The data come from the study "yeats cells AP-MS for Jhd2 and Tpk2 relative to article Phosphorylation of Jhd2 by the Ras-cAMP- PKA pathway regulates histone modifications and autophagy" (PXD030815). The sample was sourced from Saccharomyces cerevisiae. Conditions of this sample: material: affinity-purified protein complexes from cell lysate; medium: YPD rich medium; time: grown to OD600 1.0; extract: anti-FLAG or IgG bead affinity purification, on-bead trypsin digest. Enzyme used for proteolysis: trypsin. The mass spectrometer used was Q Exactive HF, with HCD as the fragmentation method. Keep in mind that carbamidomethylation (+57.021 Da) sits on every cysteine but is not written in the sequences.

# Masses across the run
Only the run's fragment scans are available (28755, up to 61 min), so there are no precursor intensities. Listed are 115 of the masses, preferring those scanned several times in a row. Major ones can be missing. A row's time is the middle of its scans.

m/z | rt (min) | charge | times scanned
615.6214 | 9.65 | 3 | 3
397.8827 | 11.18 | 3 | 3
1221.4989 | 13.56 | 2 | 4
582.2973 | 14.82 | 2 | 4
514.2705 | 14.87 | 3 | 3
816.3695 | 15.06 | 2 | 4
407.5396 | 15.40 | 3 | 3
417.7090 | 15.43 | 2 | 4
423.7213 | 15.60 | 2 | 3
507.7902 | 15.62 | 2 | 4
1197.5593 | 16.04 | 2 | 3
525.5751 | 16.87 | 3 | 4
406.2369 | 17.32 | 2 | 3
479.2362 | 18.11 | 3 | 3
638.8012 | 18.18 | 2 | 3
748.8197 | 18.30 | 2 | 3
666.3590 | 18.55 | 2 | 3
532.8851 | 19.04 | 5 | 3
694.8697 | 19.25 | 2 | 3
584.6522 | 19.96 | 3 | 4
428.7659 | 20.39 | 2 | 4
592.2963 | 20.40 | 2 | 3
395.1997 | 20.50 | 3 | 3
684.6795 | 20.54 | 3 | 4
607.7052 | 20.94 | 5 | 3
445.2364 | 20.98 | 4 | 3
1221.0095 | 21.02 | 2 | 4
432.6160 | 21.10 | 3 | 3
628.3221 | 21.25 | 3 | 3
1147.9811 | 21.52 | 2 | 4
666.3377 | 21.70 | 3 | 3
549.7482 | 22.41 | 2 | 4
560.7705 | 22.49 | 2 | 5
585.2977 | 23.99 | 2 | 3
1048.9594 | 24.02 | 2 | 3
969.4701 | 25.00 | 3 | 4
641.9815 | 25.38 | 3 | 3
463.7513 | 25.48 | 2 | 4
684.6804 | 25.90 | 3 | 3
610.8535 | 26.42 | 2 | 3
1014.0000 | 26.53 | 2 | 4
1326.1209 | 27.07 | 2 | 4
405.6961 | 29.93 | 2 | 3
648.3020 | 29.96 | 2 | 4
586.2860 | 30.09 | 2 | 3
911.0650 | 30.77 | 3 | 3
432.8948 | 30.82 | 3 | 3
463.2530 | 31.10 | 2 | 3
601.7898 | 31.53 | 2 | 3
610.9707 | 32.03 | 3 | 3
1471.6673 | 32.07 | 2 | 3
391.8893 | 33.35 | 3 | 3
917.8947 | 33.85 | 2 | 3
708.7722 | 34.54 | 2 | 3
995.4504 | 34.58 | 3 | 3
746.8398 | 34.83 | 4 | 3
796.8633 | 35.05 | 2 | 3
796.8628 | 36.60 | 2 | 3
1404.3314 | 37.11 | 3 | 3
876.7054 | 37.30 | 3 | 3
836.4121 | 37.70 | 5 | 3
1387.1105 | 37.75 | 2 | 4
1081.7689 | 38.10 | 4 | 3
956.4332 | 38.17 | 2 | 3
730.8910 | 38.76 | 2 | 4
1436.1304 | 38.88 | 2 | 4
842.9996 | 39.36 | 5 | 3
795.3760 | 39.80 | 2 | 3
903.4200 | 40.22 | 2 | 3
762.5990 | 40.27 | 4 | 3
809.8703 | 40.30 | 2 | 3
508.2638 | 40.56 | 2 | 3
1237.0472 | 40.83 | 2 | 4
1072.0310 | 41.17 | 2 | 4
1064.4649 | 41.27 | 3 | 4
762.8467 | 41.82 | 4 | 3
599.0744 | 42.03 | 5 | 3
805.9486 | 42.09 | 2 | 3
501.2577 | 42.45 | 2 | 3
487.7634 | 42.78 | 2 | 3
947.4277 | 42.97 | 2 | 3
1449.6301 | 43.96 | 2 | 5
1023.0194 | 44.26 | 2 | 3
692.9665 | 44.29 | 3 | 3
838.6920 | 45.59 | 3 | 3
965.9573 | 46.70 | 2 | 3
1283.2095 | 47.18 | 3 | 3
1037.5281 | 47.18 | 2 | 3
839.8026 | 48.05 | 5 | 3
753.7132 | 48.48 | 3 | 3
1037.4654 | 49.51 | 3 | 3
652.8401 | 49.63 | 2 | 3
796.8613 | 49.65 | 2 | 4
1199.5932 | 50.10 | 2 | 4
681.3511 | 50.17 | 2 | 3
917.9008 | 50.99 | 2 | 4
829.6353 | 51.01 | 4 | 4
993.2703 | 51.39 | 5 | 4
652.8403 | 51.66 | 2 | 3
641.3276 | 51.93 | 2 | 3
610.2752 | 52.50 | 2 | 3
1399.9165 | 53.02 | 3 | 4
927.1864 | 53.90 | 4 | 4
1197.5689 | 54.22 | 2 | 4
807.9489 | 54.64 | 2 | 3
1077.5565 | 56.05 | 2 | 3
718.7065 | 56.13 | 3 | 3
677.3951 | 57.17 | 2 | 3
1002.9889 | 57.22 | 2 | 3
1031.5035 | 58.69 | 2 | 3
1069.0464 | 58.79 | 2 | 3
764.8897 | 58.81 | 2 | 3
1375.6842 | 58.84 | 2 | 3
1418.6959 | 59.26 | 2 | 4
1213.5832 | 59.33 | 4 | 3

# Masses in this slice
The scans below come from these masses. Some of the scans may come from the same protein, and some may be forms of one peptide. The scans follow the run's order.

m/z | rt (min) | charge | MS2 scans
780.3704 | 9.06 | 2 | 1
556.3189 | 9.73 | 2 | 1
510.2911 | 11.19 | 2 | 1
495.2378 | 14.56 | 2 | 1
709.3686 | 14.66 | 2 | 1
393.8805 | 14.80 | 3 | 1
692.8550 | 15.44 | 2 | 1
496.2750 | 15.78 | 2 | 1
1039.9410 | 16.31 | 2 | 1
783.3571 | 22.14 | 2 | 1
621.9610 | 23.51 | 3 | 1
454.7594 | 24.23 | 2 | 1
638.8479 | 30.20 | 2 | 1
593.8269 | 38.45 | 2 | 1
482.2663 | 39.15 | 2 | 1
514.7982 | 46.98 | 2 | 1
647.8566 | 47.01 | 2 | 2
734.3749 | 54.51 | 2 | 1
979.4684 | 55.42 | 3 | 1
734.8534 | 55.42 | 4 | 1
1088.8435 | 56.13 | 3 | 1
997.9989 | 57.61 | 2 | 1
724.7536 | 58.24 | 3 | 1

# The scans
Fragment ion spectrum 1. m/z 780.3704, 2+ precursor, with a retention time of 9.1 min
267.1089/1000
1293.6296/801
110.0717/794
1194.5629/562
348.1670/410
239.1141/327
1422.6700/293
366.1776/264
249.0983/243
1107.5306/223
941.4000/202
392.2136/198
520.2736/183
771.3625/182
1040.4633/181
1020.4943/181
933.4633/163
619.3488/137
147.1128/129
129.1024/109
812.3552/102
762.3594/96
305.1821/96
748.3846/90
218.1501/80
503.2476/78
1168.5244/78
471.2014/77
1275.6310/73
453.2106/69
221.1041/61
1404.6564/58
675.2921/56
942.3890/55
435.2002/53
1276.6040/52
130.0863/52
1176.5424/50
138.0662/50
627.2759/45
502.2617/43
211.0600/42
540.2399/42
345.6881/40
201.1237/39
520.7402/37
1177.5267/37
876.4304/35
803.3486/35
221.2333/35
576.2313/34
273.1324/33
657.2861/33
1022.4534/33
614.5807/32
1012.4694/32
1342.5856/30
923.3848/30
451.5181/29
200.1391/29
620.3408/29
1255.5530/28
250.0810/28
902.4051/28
Peptide call: HEVSSSGQEVQSSAK
Assignment confidence: 0.99
Alternatives: -
Source protein: Keratin, type I cytoskeletal 9 (KRT9, P35527, Homo sapiens) (or a close relative), a common contaminant
Peak identities: 110.0717 -> imm(H); 129.1024 -> y1-H2O; 130.0863 -> y1-NH3; 147.1128 -> y1; 200.1391 -> y2-H2O; 201.1237 -> y2-NH3; 218.1501 -> y2; 239.1141 -> a2; 249.0983 -> b2-H2O; 267.1089 -> b2; 305.1821 -> y3; 348.1670 -> b3-H2O; 366.1776 -> b3; 392.2136 -> y4; 435.2002 -> b4-H2O; 453.2106 -> b4; 471.2014 -> b9^2+; 502.2617 -> y5-H2O; 503.2476 -> y5-NH3; 520.2736 -> y5; 520.7402 -> b10^2+; 540.2399 -> b5; 619.3488 -> y6; 627.2759 -> b6; 748.3846 -> y7; 771.3625 -> p-H2O^2+; 812.3552 -> b8; 923.3848 -> b9-H2O; 933.4633 -> y9; 941.4000 -> b9; 1012.4694 -> a10; 1020.4943 -> y10; 1022.4534 -> b10-H2O; 1040.4633 -> b10; 1107.5306 -> y11; 1168.5244 -> b11; 1176.5424 -> y12-H2O; 1177.5267 -> y12-NH3; 1194.5629 -> y12; 1255.5530 -> b12; 1275.6310 -> y13-H2O; 1276.6040 -> y13-NH3; 1293.6296 -> y13; 1342.5856 -> b13; 1404.6564 -> y14-H2O; 1422.6700 -> y14

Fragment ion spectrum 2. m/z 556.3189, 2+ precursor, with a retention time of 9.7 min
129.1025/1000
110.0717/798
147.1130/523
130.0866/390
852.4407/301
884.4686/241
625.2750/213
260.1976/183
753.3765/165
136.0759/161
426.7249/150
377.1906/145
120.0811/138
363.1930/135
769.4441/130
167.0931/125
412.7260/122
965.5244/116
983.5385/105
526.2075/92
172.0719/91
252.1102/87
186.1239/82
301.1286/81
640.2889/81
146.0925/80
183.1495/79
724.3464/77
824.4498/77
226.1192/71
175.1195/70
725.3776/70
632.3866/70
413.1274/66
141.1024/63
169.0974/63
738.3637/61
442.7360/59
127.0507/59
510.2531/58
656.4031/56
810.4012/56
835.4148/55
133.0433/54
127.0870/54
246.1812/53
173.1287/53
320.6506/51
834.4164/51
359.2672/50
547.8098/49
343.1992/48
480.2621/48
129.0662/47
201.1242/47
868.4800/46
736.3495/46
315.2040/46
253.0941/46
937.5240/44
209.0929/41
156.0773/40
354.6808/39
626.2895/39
Peptide call: KVDHCIVIK
Assignment confidence: 0.99
Alternatives: -
Source protein: Inositol-3-phosphate synthase (INO1, P11986)
Peak identities: 110.0717 -> imm(H); 129.1025 -> y1-H2O; 130.0866 -> y1-NH3; 133.0433 -> imm(C(cam)); 147.1130 -> y1; 253.0941 -> internal DH; 260.1976 -> y2; 315.2040 -> a3; 320.6506 -> b5^2+; 343.1992 -> b3; 359.2672 -> y3; 377.1906 -> b6^2+; 413.1274 -> internal DHC; 426.7249 -> b7^2+; 442.7360 -> y7^2+; 480.2621 -> b4; 510.2531 -> internal HCIV; 526.2075 -> internal DHCI; 547.8098 -> p-NH3^2+; 632.3866 -> y5; 640.2889 -> b5; 725.3776 -> a6; 736.3495 -> b6-NH3; 753.3765 -> b6; 769.4441 -> y6; 824.4498 -> a7; 835.4148 -> b7-NH3; 852.4407 -> b7; 884.4686 -> y7; 965.5244 -> b8; 983.5385 -> y8

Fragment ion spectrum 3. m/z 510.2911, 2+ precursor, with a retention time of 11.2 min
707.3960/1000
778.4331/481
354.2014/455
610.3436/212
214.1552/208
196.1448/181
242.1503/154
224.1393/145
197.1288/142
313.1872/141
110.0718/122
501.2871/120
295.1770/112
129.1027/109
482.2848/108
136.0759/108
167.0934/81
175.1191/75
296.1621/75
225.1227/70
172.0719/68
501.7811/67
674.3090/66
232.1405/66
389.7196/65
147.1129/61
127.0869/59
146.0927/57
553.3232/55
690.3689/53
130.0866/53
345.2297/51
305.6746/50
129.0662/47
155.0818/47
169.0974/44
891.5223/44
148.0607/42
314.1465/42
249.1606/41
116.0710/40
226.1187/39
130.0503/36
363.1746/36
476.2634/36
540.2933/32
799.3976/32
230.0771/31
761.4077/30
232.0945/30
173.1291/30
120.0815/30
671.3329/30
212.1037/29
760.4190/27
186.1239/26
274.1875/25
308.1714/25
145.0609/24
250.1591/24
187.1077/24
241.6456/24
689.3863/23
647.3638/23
Peptide call: QLAPGAHLGR
Assignment confidence: 0.99
Alternatives: -
Source protein: Large ribosomal subunit protein uL4A (RPL4A, P10664) (or a close relative)
Peak identities: 110.0718 -> imm(H); 127.0869 -> internal PG-CO; 129.0662 -> internal GA; 155.0818 -> internal PG; 169.0974 -> internal AP; 175.1191 -> y1; 214.1552 -> a2; 224.1393 -> b2-H2O; 225.1227 -> b2-NH3; 226.1187 -> internal APG; 232.1405 -> y2; 242.1503 -> b2; 295.1770 -> b3-H2O; 296.1621 -> b3-NH3; 305.6746 -> y6^2+; 308.1714 -> internal HLG; 313.1872 -> b3; 354.2014 -> y7^2+; 389.7196 -> y8^2+; 476.2634 -> internal PGAHL; 482.2848 -> y4; 501.2871 -> p-H2O^2+; 501.7811 -> p-NH3^2+; 553.3232 -> y5; 610.3436 -> y6; 690.3689 -> y7-NH3; 707.3960 -> y7; 761.4077 -> y8-NH3; 778.4331 -> y8; 891.5223 -> y9

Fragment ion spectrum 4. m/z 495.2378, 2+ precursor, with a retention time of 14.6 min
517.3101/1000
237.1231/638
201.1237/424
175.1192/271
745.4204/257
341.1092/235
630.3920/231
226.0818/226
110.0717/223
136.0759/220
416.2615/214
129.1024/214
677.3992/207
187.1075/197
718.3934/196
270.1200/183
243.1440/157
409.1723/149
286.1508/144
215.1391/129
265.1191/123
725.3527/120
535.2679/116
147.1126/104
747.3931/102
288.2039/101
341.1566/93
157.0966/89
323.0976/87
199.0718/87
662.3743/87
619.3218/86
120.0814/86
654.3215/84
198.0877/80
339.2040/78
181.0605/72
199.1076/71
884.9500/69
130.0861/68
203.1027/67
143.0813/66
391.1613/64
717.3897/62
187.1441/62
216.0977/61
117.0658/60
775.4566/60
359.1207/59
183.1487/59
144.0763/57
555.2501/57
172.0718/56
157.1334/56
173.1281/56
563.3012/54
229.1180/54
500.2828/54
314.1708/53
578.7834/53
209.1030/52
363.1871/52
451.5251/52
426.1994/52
Peptide call: TYAAEIAHN
Assignment confidence: 0.40
Alternatives: -
Source protein: Large ribosomal subunit protein eL32 (RPL32, P38061), if the peptide is right
Peak identities: 110.0717 -> imm(H); 136.0759 -> imm(Y); 237.1231 -> a2; 265.1191 -> b2; 270.1200 -> y2; 341.1566 -> y3; 363.1871 -> y7^2+; 654.3215 -> y6; 725.3527 -> y7

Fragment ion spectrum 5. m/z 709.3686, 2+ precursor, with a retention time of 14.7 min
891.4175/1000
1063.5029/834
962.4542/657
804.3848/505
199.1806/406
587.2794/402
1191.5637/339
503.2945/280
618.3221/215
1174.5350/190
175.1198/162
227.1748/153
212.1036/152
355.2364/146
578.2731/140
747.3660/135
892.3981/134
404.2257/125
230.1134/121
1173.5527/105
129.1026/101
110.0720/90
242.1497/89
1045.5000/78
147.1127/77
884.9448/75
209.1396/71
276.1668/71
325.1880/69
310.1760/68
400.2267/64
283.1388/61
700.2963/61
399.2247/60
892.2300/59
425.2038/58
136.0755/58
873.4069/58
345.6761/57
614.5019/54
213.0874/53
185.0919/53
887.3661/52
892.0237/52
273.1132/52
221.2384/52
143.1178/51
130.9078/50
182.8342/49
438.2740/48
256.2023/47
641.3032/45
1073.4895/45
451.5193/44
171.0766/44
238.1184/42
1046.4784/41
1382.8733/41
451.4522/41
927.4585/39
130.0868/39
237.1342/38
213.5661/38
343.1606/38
Peptide call: LIQTASGEDVQTR
Assignment confidence: 0.99
Alternatives: -
Source protein: Importin subunit beta-4 (KAP123, P40069)
Peak identities: 175.1198 -> y1; 199.1806 -> a2; 212.1036 -> internal QT-H2O; 227.1748 -> b2; 230.1134 -> internal QT; 242.1497 -> internal IQ; 276.1668 -> y2; 343.1606 -> internal DVQ; 355.2364 -> b3; 404.2257 -> y3; 438.2740 -> b4-H2O; 503.2945 -> y4; 587.2794 -> y11-H2O^2+; 618.3221 -> y5; 747.3660 -> y6; 804.3848 -> y7; 873.4069 -> y8-H2O; 891.4175 -> y8; 962.4542 -> y9; 1045.5000 -> y10-H2O; 1046.4784 -> y10-NH3; 1063.5029 -> y10; 1173.5527 -> y11-H2O; 1174.5350 -> y11-NH3; 1191.5637 -> y11

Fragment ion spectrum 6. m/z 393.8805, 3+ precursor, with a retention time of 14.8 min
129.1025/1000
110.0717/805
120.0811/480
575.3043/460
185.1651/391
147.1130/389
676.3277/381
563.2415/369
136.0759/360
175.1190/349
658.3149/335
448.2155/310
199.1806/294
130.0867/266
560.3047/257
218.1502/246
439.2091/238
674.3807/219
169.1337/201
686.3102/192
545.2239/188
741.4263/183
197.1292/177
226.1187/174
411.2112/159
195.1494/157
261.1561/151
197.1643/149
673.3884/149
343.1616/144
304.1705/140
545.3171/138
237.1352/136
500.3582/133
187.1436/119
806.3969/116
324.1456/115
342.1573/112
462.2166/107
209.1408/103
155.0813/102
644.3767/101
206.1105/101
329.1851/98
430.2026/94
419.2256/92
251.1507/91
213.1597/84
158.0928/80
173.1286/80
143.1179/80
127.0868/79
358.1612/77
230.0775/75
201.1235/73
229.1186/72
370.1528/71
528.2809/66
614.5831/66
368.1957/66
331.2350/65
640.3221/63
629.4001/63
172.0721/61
Peptide call: PGFHPVNGLNK
Assignment confidence: 0.99
Alternatives: -
Source protein: Inositol-3-phosphate synthase (INO1, P11986)
Peak identities: 110.0717 -> imm(H); 120.0811 -> imm(F); 127.0868 -> a2; 129.1025 -> y1-H2O; 130.0867 -> y1-NH3; 147.1130 -> y1; 155.0813 -> b2; 261.1561 -> y2; 342.1573 -> internal GFH; 368.1957 -> internal PVNG; 411.2112 -> a4; 439.2091 -> b4; 528.2809 -> y5-NH3; 644.3767 -> y6; 741.4263 -> y7; 806.3969 -> b8

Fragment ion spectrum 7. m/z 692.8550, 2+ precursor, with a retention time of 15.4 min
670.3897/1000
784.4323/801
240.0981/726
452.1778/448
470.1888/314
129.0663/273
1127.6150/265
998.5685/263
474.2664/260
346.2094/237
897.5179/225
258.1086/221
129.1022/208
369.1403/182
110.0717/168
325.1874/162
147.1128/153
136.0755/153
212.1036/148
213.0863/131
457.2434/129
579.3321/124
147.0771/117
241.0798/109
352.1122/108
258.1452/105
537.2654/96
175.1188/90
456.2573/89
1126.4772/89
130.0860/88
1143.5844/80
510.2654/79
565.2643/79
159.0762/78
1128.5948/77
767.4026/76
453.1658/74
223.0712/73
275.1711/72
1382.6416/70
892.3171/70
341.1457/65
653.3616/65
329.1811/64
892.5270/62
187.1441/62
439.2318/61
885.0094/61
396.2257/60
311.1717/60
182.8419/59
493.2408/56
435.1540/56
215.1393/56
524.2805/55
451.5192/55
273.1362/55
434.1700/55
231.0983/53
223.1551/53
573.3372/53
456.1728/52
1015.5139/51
Peptide call: EQETINPVQAQK
Assignment confidence: 0.99
Alternatives: -
Source protein: Importin subunit beta-4 (KAP123, P40069)
Peak identities: 129.1022 -> y1-H2O; 130.0860 -> y1-NH3; 147.1128 -> y1; 187.1441 -> internal TI-CO; 212.1036 -> internal NP; 213.0863 -> internal ET-H2O; 215.1393 -> internal TI; 231.0983 -> internal ET; 240.0981 -> b2-H2O; 241.0798 -> b2-NH3; 258.1086 -> b2; 258.1452 -> y2-NH3; 275.1711 -> y2; 311.1717 -> internal NPV; 325.1874 -> internal INP; 329.1811 -> y3-NH3; 346.2094 -> y3; 369.1403 -> b3-H2O; 396.2257 -> internal PVQA; 439.2318 -> internal NPVQ; 456.2573 -> y4-H2O; 457.2434 -> y4-NH3; 470.1888 -> b4-H2O; 474.2664 -> y4; 524.2805 -> internal PVQAQ; 573.3372 -> y5; 653.3616 -> y6-NH3; 670.3897 -> y6; 767.4026 -> y7-NH3; 784.4323 -> y7; 897.5179 -> y8; 998.5685 -> y9; 1127.6150 -> y10

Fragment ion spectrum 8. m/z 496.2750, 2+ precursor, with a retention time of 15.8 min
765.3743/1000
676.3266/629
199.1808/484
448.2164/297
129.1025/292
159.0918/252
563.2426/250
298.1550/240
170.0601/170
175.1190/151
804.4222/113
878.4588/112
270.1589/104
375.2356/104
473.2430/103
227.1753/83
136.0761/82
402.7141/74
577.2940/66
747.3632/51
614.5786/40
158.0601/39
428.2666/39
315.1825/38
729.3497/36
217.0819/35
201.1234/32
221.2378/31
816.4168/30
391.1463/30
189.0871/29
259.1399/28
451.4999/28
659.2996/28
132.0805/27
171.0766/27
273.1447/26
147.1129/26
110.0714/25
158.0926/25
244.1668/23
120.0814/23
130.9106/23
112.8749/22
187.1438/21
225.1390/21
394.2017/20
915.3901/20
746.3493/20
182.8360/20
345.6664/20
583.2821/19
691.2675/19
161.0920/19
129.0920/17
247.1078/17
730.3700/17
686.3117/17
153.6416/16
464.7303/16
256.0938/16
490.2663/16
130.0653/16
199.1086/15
Peptide call: IISTSDVTR
Assignment confidence: 0.99
Alternatives: -
Source protein: Large ribosomal subunit protein uL4A (RPL4A, P10664) (or a close relative)
Peak identities: 158.0926 -> y1-NH3; 175.1190 -> y1; 199.1808 -> a2; 227.1753 -> b2; 259.1399 -> y2-NH3; 375.2356 -> y3; 391.1463 -> internal STSD; 490.2663 -> y4; 577.2940 -> y5; 747.3632 -> y7-H2O; 765.3743 -> y7; 878.4588 -> y8

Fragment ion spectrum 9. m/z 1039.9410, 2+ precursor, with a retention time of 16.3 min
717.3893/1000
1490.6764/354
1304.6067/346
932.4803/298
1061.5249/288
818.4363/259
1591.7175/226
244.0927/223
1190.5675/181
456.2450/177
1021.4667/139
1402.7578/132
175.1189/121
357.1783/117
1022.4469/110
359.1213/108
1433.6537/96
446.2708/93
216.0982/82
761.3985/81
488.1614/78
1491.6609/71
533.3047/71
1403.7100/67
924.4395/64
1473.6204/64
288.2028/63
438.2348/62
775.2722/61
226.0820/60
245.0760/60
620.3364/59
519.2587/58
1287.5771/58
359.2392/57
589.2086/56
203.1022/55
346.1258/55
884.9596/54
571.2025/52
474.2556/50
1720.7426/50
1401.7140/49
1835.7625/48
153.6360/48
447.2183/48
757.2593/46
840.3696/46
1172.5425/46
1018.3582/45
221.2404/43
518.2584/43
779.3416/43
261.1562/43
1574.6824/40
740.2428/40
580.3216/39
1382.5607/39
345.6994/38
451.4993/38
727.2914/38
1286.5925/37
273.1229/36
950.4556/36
Peptide call: NEDETGENEENTPSSSAIR
Assignment confidence: 0.99
Alternatives: -
Source protein: Importin subunit beta-4 (KAP123, P40069)
Peak identities: 175.1189 -> y1; 216.0982 -> a2; 226.0820 -> b2-H2O; 244.0927 -> b2; 245.0760 -> internal ED; 288.2028 -> y2; 346.1258 -> internal DET; 359.1213 -> b3; 359.2392 -> y3; 446.2708 -> y4; 488.1614 -> b4; 533.3047 -> y5; 571.2025 -> b5-H2O; 589.2086 -> b5; 620.3364 -> y6; 717.3893 -> y7; 757.2593 -> b7-H2O; 775.2722 -> b7; 818.4363 -> y8; 932.4803 -> y9; 1018.3582 -> b9; 1061.5249 -> y10; 1172.5425 -> y11-H2O; 1190.5675 -> y11; 1286.5925 -> y12-H2O; 1287.5771 -> y12-NH3; 1304.6067 -> y12; 1433.6537 -> y13; 1490.6764 -> y14; 1574.6824 -> y15-NH3; 1591.7175 -> y15

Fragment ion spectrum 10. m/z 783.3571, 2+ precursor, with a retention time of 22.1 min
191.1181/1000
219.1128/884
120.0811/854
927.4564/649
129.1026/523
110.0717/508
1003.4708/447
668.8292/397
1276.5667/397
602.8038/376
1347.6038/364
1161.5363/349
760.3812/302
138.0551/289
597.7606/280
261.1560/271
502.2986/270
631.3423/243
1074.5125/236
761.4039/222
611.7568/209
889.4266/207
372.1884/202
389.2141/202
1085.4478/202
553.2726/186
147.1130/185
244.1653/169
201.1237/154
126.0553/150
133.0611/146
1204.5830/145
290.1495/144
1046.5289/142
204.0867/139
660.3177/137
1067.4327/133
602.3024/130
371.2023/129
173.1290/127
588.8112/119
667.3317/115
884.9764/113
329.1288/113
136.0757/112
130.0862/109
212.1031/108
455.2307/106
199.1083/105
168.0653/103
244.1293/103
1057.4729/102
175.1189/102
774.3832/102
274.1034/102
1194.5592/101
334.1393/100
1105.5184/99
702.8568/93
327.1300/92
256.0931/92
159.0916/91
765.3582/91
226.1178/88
Peptide call: AFADSANEEELQNK
Assignment confidence: 0.99
Alternatives: -
Source protein: Importin subunit beta-4 (KAP123, P40069)
Peak identities: 120.0811 -> imm(F); 129.1026 -> y1-H2O; 130.0862 -> y1-NH3; 147.1130 -> y1; 191.1181 -> a2; 219.1128 -> b2; 244.1293 -> y2-NH3; 256.0931 -> internal ADS-H2O; 261.1560 -> y2; 274.1034 -> internal ADS; 290.1495 -> b3; 334.1393 -> internal FAD; 371.2023 -> y3-H2O; 372.1884 -> y3-NH3; 389.2141 -> y3; 502.2986 -> y4; 631.3423 -> y5; 760.3812 -> y6; 889.4266 -> y7; 1003.4708 -> y8; 1057.4729 -> y9-NH3; 1074.5125 -> y9; 1161.5363 -> y10; 1276.5667 -> y11; 1347.6038 -> y12

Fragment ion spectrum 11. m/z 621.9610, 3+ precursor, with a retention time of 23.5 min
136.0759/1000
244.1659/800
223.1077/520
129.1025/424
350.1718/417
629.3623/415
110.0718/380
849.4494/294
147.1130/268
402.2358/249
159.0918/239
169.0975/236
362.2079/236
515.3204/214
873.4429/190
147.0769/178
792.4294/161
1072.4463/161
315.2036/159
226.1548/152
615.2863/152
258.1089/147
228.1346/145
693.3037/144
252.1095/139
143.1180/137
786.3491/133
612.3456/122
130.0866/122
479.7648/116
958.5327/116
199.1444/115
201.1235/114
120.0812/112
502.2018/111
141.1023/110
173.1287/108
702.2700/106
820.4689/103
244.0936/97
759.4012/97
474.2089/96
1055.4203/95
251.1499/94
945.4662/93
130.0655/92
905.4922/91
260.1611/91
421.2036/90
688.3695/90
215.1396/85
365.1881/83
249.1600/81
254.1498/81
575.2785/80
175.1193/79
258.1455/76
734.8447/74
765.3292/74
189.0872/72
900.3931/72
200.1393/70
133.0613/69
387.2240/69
Peptide call: SYNHLGNNDGYNLSAPK
Assignment confidence: 0.99
Alternatives: -
Source protein: Inositol-3-phosphate synthase (INO1, P11986)
Peak identities: 110.0718 -> imm(H); 129.1025 -> y1-H2O; 130.0866 -> y1-NH3; 136.0759 -> imm(Y); 141.1023 -> internal AP-CO; 147.1130 -> y1; 169.0975 -> internal AP; 173.1287 -> internal LS-CO; 200.1393 -> internal NL-CO; 201.1235 -> internal LS; 223.1077 -> a2; 226.1548 -> y2-H2O; 228.1346 -> internal NL; 244.1659 -> y2; 249.1600 -> y5-H2O^2+; 251.1499 -> internal HL; 252.1095 -> internal NH; 315.2036 -> y3; 402.2358 -> y4; 474.2089 -> a4; 502.2018 -> b4; 515.3204 -> y5; 615.2863 -> b5; 629.3623 -> y6; 786.3491 -> b7; 792.4294 -> y7; 849.4494 -> y8; 900.3931 -> b8; 1055.4203 -> b10-NH3; 1072.4463 -> b10

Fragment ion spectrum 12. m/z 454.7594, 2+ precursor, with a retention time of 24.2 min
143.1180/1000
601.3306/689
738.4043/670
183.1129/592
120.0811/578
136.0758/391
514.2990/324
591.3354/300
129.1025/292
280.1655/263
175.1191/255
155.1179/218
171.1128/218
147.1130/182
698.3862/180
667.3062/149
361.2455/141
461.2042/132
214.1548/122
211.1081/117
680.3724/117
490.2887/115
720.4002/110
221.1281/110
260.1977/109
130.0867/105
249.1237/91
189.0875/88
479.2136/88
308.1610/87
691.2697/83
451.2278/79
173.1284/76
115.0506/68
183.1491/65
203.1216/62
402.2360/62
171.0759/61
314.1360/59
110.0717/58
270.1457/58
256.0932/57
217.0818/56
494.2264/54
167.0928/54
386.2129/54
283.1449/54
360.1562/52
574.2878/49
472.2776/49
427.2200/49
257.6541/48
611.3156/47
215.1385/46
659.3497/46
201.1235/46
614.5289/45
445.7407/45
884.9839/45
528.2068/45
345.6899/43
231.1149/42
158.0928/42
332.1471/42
Peptide call: AVFTETLK
Assignment confidence: 0.99
Alternatives: -
Source protein: Large ribosomal subunit protein uL4A (RPL4A, P10664)
Peak identities: 120.0811 -> imm(F); 129.1025 -> y1-H2O; 130.0867 -> y1-NH3; 143.1180 -> a2; 147.1130 -> y1; 171.1128 -> b2; 260.1977 -> y2; 314.1360 -> internal TET-H2O; 332.1471 -> internal TET; 361.2455 -> y3; 472.2776 -> y4-H2O; 479.2136 -> internal FTET; 490.2887 -> y4; 591.3354 -> y5; 720.4002 -> y6-H2O; 738.4043 -> y6

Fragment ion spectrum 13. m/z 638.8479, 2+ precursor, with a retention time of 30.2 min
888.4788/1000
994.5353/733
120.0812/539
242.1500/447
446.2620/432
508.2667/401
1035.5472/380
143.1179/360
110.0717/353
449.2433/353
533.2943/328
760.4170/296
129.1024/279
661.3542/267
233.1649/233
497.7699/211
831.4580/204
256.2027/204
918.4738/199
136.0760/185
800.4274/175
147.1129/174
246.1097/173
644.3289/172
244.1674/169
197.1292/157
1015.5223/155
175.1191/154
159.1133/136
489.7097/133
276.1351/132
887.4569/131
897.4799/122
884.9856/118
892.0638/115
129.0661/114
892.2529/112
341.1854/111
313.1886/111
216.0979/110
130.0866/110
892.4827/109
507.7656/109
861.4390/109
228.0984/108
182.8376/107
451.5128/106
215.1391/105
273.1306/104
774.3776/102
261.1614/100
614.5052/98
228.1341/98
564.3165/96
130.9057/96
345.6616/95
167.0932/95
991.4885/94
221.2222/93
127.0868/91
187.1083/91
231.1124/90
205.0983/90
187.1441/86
Peptide call: GALFGAVQSPTTK
Assignment confidence: 0.99
Alternatives: -
Source protein: Homoisocitrate dehydrogenase, mitochondrial (LYS12, P40495)
Peak identities: 120.0812 -> imm(F); 129.0661 -> b2; 129.1024 -> y1-H2O; 130.0866 -> y1-NH3; 147.1129 -> y1; 228.1341 -> internal GAV; 242.1500 -> b3; 276.1351 -> internal FGA; 446.2620 -> y4; 533.2943 -> y5; 644.3289 -> y6-NH3; 661.3542 -> y6; 760.4170 -> y7; 831.4580 -> y8; 888.4788 -> y9; 1035.5472 -> y10

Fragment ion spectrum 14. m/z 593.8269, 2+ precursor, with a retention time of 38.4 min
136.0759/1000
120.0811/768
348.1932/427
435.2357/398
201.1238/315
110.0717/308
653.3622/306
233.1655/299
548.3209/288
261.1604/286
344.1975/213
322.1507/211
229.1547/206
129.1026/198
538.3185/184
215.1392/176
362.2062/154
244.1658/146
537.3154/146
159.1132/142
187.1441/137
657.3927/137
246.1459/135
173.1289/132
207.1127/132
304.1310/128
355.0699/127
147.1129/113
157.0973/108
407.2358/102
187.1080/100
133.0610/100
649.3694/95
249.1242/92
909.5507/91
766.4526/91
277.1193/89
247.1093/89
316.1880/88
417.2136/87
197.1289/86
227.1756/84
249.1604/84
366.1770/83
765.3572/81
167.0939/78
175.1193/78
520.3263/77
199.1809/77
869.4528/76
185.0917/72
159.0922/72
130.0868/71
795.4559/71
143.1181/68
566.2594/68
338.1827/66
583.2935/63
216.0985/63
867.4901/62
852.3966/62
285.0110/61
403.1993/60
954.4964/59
Peptide call: VGYTLPSHIIS
Assignment confidence: 0.80
Alternatives: -
Source protein: Large ribosomal subunit protein uL4A (RPL4A, P10664) (or a close relative), if the peptide is right
Peak identities: 110.0717 -> imm(H); 129.1026 -> a2; 136.0759 -> imm(Y); 157.0973 -> b2; 201.1238 -> y2-H2O; 322.1507 -> internal PSH; 338.1827 -> internal SHI; 403.1993 -> b4-H2O; 435.2357 -> internal LPSH; 548.3209 -> internal PSHII; 653.3622 -> y6; 766.4526 -> y7; 867.4901 -> y8

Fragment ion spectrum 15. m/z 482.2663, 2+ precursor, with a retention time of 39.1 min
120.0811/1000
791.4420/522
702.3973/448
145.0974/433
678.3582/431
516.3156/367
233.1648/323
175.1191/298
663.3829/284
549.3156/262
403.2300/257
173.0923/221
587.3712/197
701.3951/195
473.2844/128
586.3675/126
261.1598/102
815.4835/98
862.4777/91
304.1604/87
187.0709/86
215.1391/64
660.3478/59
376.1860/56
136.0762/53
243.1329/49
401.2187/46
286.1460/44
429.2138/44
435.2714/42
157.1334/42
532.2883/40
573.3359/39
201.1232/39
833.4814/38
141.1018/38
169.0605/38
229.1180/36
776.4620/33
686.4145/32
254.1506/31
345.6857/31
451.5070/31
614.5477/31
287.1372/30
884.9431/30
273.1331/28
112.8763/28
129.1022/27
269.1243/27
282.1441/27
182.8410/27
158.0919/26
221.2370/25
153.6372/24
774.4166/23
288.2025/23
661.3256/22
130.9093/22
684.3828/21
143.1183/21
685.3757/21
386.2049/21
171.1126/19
Peptide call: TALENFLR
Assignment confidence: 0.99
Alternatives: -
Source protein: Inositol-3-phosphate synthase (INO1, P11986)
Peak identities: 120.0811 -> imm(F); 145.0974 -> a2; 158.0919 -> y1-NH3; 173.0923 -> b2; 175.1191 -> y1; 215.1391 -> internal LE-CO; 233.1648 -> internal FL-CO; 243.1329 -> internal LE; 261.1598 -> internal FL; 288.2025 -> y2; 435.2714 -> y3; 532.2883 -> y4-NH3; 549.3156 -> y4; 660.3478 -> y5-H2O; 661.3256 -> y5-NH3; 678.3582 -> y5; 774.4166 -> y6-NH3; 791.4420 -> y6; 862.4777 -> y7

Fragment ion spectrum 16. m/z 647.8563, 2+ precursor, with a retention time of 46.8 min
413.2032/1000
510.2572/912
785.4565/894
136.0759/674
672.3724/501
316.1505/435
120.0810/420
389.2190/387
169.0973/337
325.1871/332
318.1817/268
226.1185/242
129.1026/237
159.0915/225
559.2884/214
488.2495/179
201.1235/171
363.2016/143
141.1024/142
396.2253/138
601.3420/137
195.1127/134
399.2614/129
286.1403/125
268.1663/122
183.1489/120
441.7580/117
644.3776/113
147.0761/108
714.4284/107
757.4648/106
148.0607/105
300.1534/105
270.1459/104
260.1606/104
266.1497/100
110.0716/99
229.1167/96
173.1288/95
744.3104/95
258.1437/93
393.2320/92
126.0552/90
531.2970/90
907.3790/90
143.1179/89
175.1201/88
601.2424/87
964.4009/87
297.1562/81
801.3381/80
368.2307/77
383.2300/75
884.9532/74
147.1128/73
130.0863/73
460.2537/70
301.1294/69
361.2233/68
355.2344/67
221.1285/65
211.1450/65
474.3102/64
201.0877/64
Peptide call: APQVYILPPPAE
Assignment confidence: 0.99
Alternatives: -
Peak identities: 136.0759 -> imm(Y); 141.1024 -> a2; 148.0607 -> y1; 169.0973 -> b2; 183.1489 -> internal LP-CO; 195.1127 -> internal PP; 201.0877 -> y2-H2O; 211.1450 -> internal LP; 226.1185 -> internal PQ; 266.1497 -> internal PPA; 297.1562 -> b3; 316.1505 -> y3; 325.1871 -> internal PQV; 363.2016 -> internal PPPA; 368.2307 -> a4; 396.2253 -> b4; 413.2032 -> y4; 488.2495 -> internal PQVY; 510.2572 -> y5; 531.2970 -> a5; 559.2884 -> b5; 644.3776 -> a6; 672.3724 -> b6; 757.4648 -> a7; 785.4565 -> b7

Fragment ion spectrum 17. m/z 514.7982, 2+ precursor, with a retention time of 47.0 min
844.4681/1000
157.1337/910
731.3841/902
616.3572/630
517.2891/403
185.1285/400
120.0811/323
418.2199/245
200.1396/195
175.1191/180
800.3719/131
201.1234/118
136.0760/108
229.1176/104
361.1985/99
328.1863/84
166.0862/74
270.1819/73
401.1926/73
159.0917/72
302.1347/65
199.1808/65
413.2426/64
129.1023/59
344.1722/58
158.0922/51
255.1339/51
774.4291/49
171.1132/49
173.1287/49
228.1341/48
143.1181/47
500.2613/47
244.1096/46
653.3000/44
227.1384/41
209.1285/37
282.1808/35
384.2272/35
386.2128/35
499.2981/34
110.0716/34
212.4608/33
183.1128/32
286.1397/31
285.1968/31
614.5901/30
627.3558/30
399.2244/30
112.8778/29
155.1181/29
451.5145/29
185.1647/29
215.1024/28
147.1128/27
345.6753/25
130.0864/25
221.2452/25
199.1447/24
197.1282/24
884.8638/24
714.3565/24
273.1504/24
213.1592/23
Peptide call: AIIDVVGWR
Assignment confidence: 0.99
Alternatives: -
Source protein: 2-oxoglutarate dehydrogenase, mitochondrial (KGD1, P20967)
Peak identities: 157.1337 -> a2; 158.0922 -> y1-NH3; 159.0917 -> imm(W); 175.1191 -> y1; 185.1285 -> b2; 199.1447 -> internal VV; 201.1234 -> internal ID-CO; 215.1024 -> internal DV; 229.1176 -> internal ID; 244.1096 -> internal GW; 328.1863 -> internal IDV; 344.1722 -> y2-NH3; 361.1985 -> y2; 401.1926 -> y3-NH3; 413.2426 -> b4; 418.2199 -> y3; 500.2613 -> y4-NH3; 517.2891 -> y4; 616.3572 -> y5; 714.3565 -> y6-NH3; 731.3841 -> y6; 844.4681 -> y7

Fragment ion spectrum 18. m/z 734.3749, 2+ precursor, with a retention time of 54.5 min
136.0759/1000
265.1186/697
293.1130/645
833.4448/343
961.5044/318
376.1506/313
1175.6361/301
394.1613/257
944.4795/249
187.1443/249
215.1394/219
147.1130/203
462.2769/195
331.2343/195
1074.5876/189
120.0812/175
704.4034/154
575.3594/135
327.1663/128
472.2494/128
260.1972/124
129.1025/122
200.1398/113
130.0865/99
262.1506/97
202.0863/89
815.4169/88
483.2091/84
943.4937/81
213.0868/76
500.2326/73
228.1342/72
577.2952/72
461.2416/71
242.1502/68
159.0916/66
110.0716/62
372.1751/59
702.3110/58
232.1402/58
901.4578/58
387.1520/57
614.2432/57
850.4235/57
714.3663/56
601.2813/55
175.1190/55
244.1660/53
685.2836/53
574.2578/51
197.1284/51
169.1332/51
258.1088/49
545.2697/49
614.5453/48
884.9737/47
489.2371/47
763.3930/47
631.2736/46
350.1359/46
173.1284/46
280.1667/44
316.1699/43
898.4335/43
Peptide call: YETLQEELMALK
Assignment confidence: 0.99
Alternatives: -
Source protein: Keratin, type I cytoskeletal 9 (KRT9, P35527, Homo sapiens) (or a close relative), a common contaminant
Peak identities: 129.1025 -> y1-H2O; 130.0865 -> y1-NH3; 136.0759 -> imm(Y); 147.1130 -> y1; 187.1443 -> internal TL-CO; 197.1284 -> internal TL-H2O; 215.1394 -> internal TL; 242.1502 -> internal LQ; 258.1088 -> internal QE; 260.1972 -> y2; 265.1186 -> a2; 293.1130 -> b2; 316.1699 -> internal LMA; 331.2343 -> y3; 372.1751 -> internal EEL; 376.1506 -> b3-H2O; 387.1520 -> internal QEE; 394.1613 -> b3; 462.2769 -> y4; 472.2494 -> y8-H2O^2+; 489.2371 -> b4-H2O; 500.2326 -> internal LQEE; 575.3594 -> y5; 704.4034 -> y6; 833.4448 -> y7; 943.4937 -> y8-H2O; 944.4795 -> y8-NH3; 961.5044 -> y8; 1074.5876 -> y9; 1175.6361 -> y10

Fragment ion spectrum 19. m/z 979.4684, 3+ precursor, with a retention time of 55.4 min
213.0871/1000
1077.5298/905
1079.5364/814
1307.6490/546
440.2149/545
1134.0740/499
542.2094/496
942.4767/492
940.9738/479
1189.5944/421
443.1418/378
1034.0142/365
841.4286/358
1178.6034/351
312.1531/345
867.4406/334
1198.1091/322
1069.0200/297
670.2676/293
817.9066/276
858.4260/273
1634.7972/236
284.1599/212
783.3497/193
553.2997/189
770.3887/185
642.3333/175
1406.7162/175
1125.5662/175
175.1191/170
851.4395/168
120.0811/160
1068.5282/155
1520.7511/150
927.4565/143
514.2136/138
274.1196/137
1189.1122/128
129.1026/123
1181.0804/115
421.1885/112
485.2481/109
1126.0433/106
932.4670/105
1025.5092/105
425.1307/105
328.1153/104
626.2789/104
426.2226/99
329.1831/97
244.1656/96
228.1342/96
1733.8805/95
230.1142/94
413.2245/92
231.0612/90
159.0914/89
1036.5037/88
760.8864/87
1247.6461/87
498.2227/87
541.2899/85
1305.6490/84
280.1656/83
Peptide call: DDPDVQISWFVNNVEVHTAQTQTHR
Assignment confidence: 0.99
Alternatives: -
Peak identities: 120.0811 -> imm(F); 159.0914 -> imm(W); 175.1191 -> y1; 213.0871 -> internal DP; 228.1342 -> internal VQ; 230.1142 -> internal QT; 231.0612 -> b2; 274.1196 -> internal SW; 328.1153 -> b3; 329.1831 -> internal QIS; 413.2245 -> y3; 421.1885 -> internal SWF; 425.1307 -> b4-H2O; 440.2149 -> internal PDVQ; 443.1418 -> b4; 514.2136 -> a5; 541.2899 -> y4; 542.2094 -> b5; 553.2997 -> internal PDVQI; 642.3333 -> y5; 670.2676 -> b6; 760.8864 -> y13^2+; 770.3887 -> y6; 783.3497 -> b7; 817.9066 -> y14^2+; 841.4286 -> y7; 858.4260 -> y15-H2O^2+; 867.4406 -> y15^2+; 932.4670 -> y16-NH3^2+; 940.9738 -> y16^2+; 942.4767 -> y8; 1025.5092 -> y17-NH3^2+; 1034.0142 -> y17^2+; 1068.5282 -> y18-H2O^2+; 1069.0200 -> y18-NH3^2+; 1077.5298 -> y18^2+; 1079.5364 -> y9; 1125.5662 -> y19-NH3^2+; 1134.0740 -> y19^2+; 1178.6034 -> y10; 1189.5944 -> y20-NH3^2+; 1198.1091 -> y20^2+; 1247.6461 -> y21^2+; 1307.6490 -> y11; 1406.7162 -> y12; 1520.7511 -> y13; 1634.7972 -> y14; 1733.8805 -> y15

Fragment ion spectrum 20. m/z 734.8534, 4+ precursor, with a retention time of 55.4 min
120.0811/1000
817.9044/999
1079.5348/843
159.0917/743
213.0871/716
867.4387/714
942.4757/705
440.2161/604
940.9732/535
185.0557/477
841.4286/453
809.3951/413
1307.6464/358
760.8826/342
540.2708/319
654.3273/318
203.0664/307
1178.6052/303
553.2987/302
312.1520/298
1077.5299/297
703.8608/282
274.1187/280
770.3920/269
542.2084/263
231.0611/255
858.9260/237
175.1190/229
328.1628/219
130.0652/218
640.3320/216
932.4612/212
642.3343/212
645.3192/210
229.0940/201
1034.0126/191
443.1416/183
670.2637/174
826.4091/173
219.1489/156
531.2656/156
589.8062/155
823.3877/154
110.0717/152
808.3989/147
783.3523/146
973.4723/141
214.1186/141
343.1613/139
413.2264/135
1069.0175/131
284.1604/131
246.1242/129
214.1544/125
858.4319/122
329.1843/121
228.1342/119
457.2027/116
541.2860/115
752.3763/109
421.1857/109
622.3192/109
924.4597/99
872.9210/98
Same neutral mass as scan 19, at another charge and at about the same time. Shared peaks include that scan's y10, y11, y13^2+, y14^2+, y15^2+, y16^2+, y17^2+ and y18^2+.
Peptide call: DDPDVQISWFVNNVEVHTAQTQTHR
Assignment confidence: 0.99
Alternatives: -
Peak identities: 110.0717 -> imm(H); 120.0811 -> imm(F); 159.0917 -> imm(W); 175.1190 -> y1; 203.0664 -> a2; 213.0871 -> internal DP; 214.1186 -> internal VN; 228.1342 -> internal VQ; 229.0940 -> internal NN; 231.0611 -> b2; 246.1242 -> internal SW-CO; 274.1187 -> internal SW; 328.1628 -> internal VNN; 329.1843 -> internal QIS; 343.1613 -> internal DVQ; 413.2264 -> y3; 421.1857 -> internal SWF; 440.2161 -> internal PDVQ; 443.1416 -> b4; 457.2027 -> internal NNVE; 531.2656 -> y9-H2O^2+; 540.2708 -> y9^2+; 541.2860 -> y4; 542.2084 -> b5; 553.2987 -> internal PDVQI; 589.8062 -> y10^2+; 640.3320 -> internal PDVQIS; 642.3343 -> y5; 645.3192 -> y11-H2O^2+; 654.3273 -> y11^2+; 670.2637 -> b6; 703.8608 -> y12^2+; 752.3763 -> y6-H2O; 760.8826 -> y13^2+; 770.3920 -> y6; 783.3523 -> b7; 809.3951 -> y14-NH3^2+; 817.9044 -> y14^2+; 841.4286 -> y7; 858.4319 -> y15-H2O^2+; 858.9260 -> y15-NH3^2+; 867.4387 -> y15^2+; 924.4597 -> y8-H2O; 932.4612 -> y16-NH3^2+; 940.9732 -> y16^2+; 942.4757 -> y8; 1034.0126 -> y17^2+; 1069.0175 -> y18-NH3^2+; 1077.5299 -> y18^2+; 1079.5348 -> y9; 1178.6052 -> y10; 1307.6464 -> y11

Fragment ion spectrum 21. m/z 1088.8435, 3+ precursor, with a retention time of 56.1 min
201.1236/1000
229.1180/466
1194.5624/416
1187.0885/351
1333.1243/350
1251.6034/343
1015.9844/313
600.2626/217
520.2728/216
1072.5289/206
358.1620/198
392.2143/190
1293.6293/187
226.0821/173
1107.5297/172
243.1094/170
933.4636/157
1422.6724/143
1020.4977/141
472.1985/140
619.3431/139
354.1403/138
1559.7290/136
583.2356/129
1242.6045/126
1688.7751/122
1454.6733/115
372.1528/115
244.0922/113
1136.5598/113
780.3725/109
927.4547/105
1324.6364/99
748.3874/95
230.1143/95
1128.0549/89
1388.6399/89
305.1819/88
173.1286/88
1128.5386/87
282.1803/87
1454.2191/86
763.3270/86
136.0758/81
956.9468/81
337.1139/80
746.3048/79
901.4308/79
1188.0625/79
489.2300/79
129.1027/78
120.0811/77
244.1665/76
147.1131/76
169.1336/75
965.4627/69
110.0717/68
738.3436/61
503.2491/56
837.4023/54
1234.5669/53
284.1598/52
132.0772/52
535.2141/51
Against scan 1, this peptide measures about 1704.78 Da heavier. The peaks in common include scan 1's y6, y7, y9, y10, y11, y12, y13 and y14.
Peptide call: DIENQYETQITQIEHEVSSSGQEVQSSAK
Assignment confidence: 0.99
Alternatives: -
Source protein: Keratin, type I cytoskeletal 9 (KRT9, P35527, Homo sapiens) (or a close relative), a common contaminant
Peak identities: 110.0717 -> imm(H); 129.1027 -> y1-H2O; 136.0758 -> imm(Y); 147.1131 -> y1; 201.1236 -> a2; 226.0821 -> internal EN-H2O; 229.1180 -> b2; 230.1143 -> internal TQ; 243.1094 -> internal NQ; 244.0922 -> internal EN; 305.1819 -> y3; 354.1403 -> internal ENQ-H2O; 358.1620 -> b3; 372.1528 -> internal ENQ; 392.2143 -> y4; 503.2491 -> y5-NH3; 520.2728 -> y5; 535.2141 -> internal ENQY; 583.2356 -> b5-NH3; 600.2626 -> b5; 619.3431 -> y6; 746.3048 -> b6-NH3; 748.3874 -> y7; 763.3270 -> b6; 780.3725 -> y15^2+; 901.4308 -> y17^2+; 933.4636 -> y9; 956.9468 -> y18-NH3^2+; 965.4627 -> y18^2+; 1015.9844 -> y19^2+; 1020.4977 -> y10; 1072.5289 -> y20^2+; 1107.5297 -> y11; 1128.0549 -> y21-NH3^2+; 1136.5598 -> y21^2+; 1187.0885 -> y22^2+; 1194.5624 -> y12; 1234.5669 -> b10; 1242.6045 -> y23-H2O^2+; 1251.6034 -> y23^2+; 1293.6293 -> y13; 1333.1243 -> y24^2+; 1388.6399 -> y25-NH3^2+; 1422.6724 -> y14; 1559.7290 -> y15; 1688.7751 -> y16

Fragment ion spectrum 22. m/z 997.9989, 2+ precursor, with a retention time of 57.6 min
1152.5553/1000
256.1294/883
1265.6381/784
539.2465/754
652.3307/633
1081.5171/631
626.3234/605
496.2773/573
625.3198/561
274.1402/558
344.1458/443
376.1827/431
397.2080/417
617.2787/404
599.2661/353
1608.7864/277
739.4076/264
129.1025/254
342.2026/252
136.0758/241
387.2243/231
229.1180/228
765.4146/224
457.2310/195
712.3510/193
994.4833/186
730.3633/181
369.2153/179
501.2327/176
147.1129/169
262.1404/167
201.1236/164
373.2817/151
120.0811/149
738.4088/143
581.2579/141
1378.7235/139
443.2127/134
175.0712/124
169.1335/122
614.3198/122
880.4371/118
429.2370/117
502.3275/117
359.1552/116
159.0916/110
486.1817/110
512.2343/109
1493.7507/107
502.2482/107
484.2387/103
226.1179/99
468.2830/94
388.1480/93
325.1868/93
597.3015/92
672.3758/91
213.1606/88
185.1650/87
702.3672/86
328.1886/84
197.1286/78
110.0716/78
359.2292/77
Peptide call: SSVIDDIIASNDILYNDK
Assignment confidence: 0.99
Alternatives: -
Source protein: Inositol-3-phosphate synthase (INO1, P11986)
Peak identities: 129.1025 -> y1-H2O; 136.0758 -> imm(Y); 147.1129 -> y1; 175.0712 -> b2; 185.1650 -> internal VI-CO; 201.1236 -> internal ID-CO; 213.1606 -> internal VI; 229.1180 -> internal ID; 256.1294 -> b3-H2O; 262.1404 -> y2; 274.1402 -> b3; 328.1886 -> internal VID; 342.2026 -> internal DII; 344.1458 -> internal IDD; 359.1552 -> y3-NH3; 359.2292 -> a4; 369.2153 -> b4-H2O; 376.1827 -> y3; 387.2243 -> b4; 388.1480 -> internal ASND; 443.2127 -> internal VIDD; 457.2310 -> internal IDDI; 484.2387 -> b5-H2O; 502.2482 -> b5; 539.2465 -> y4; 599.2661 -> b6-H2O; 617.2787 -> b6; 652.3307 -> y5; 702.3672 -> a7; 712.3510 -> b7-H2O; 730.3633 -> b7; 765.4146 -> y6; 880.4371 -> y7; 994.4833 -> y8; 1081.5171 -> y9; 1152.5553 -> y10; 1265.6381 -> y11; 1378.7235 -> y12; 1493.7507 -> y13; 1608.7864 -> y14

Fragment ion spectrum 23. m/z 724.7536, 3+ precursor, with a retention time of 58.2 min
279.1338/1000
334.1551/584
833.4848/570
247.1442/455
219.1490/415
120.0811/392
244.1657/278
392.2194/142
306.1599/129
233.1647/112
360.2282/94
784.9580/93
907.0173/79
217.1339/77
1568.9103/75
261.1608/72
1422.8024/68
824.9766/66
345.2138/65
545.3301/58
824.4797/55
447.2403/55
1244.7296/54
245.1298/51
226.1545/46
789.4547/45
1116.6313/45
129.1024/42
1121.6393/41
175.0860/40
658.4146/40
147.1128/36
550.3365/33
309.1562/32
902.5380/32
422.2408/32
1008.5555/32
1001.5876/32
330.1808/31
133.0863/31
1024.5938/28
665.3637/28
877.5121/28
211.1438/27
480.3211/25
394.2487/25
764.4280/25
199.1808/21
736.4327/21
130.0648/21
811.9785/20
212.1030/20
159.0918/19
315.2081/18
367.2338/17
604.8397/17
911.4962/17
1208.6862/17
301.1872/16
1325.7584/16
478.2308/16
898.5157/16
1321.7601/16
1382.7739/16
Peptide call: VFIFPPNIKDVLMISLTPK
Assignment confidence: 0.99
Alternatives: -
Peak identities: 120.0811 -> imm(F); 129.1024 -> y1-H2O; 147.1128 -> y1; 212.1030 -> internal PN; 217.1339 -> internal FP-CO; 219.1490 -> a2; 226.1545 -> y2-H2O; 233.1647 -> internal FI-CO; 244.1657 -> y2; 245.1298 -> internal FP; 247.1442 -> b2; 261.1608 -> internal FI; 309.1562 -> internal PPN; 345.2138 -> y3; 360.2282 -> b3; 422.2408 -> internal PPNI; 545.3301 -> y5; 550.3365 -> internal PPNIK; 658.4146 -> y6; 665.3637 -> internal PPNIKD; 736.4327 -> y13^2+; 784.9580 -> y14^2+; 789.4547 -> y7; 824.4797 -> y15-H2O^2+; 824.9766 -> y15-NH3^2+; 833.4848 -> y15^2+; 902.5380 -> y8; 907.0173 -> y16^2+; 911.4962 -> b8-NH3; 1116.6313 -> y10; 1244.7296 -> y11; 1568.9103 -> y14

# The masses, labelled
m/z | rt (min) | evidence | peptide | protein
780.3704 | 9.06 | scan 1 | HEVSSSGQEVQSSAK | KRT9 of Homo sapiens (or a close relative), a contaminant
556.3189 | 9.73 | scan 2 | KVDHCIVIK | INO1
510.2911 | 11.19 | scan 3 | QLAPGAHLGR | RPL4A (or a close relative)
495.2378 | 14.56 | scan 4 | TYAAEIAHN (only a guess) | RPL32, if the peptide is right
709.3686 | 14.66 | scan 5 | LIQTASGEDVQTR | KAP123
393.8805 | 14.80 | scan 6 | PGFHPVNGLNK | INO1
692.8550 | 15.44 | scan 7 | EQETINPVQAQK | KAP123
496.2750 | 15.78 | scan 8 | IISTSDVTR | RPL4A (or a close relative)
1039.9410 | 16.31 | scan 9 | NEDETGENEENTPSSSAIR | KAP123
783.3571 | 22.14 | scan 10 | AFADSANEEELQNK | KAP123
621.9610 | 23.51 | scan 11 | SYNHLGNNDGYNLSAPK | INO1
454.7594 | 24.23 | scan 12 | AVFTETLK | RPL4A
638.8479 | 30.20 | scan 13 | GALFGAVQSPTTK | LYS12
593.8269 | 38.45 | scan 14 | VGYTLPSHIIS (uncertain) | RPL4A (or a close relative), if the peptide is right
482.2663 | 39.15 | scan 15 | TALENFLR | INO1
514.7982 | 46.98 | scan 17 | AIIDVVGWR | KGD1
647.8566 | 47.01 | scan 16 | APQVYILPPPAE | -
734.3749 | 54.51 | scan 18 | YETLQEELMALK | KRT9 of Homo sapiens (or a close relative), a contaminant
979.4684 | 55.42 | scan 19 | DDPDVQISWFVNNVEVHTAQTQTHR | -
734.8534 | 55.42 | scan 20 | DDPDVQISWFVNNVEVHTAQTQTHR | -
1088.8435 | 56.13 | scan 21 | DIENQYETQITQIEHEVSSSGQEVQSSAK | KRT9 of Homo sapiens (or a close relative), a contaminant
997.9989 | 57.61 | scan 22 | SSVIDDIIASNDILYNDK | INO1
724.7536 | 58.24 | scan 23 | VFIFPPNIKDVLMISLTPK | -

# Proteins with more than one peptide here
- Scans 1, 18 and 21: 3 peptides of Keratin, type I cytoskeletal 9 (KRT9, P35527, Homo sapiens), a common contaminant. These scans cover residues 278-289 and 340-368 of its 623 residues.
- Scans 2, 6, 11, 15 and 22: 5 peptides of Inositol-3-phosphate synthase (INO1, P11986). These scans cover residues 348-364, 374-391, 395-403, 495-505 and 508-515 of its 533 residues.
- Scans 3, 8 and 12: 3 peptides of Large ribosomal subunit protein uL4A (RPL4A, P10664). These scans cover residues 237-246, 280-288 and 353-360 of its 362 residues. 2 of the peptides could also come from a close relative. Scan 14 may belong here too.
- Scans 5, 7, 9 and 10: 4 peptides of Importin subunit beta-4 (KAP123, P40069). These scans cover residues 126-138, 196-207, 321-339 and 642-655 of its 1113 residues.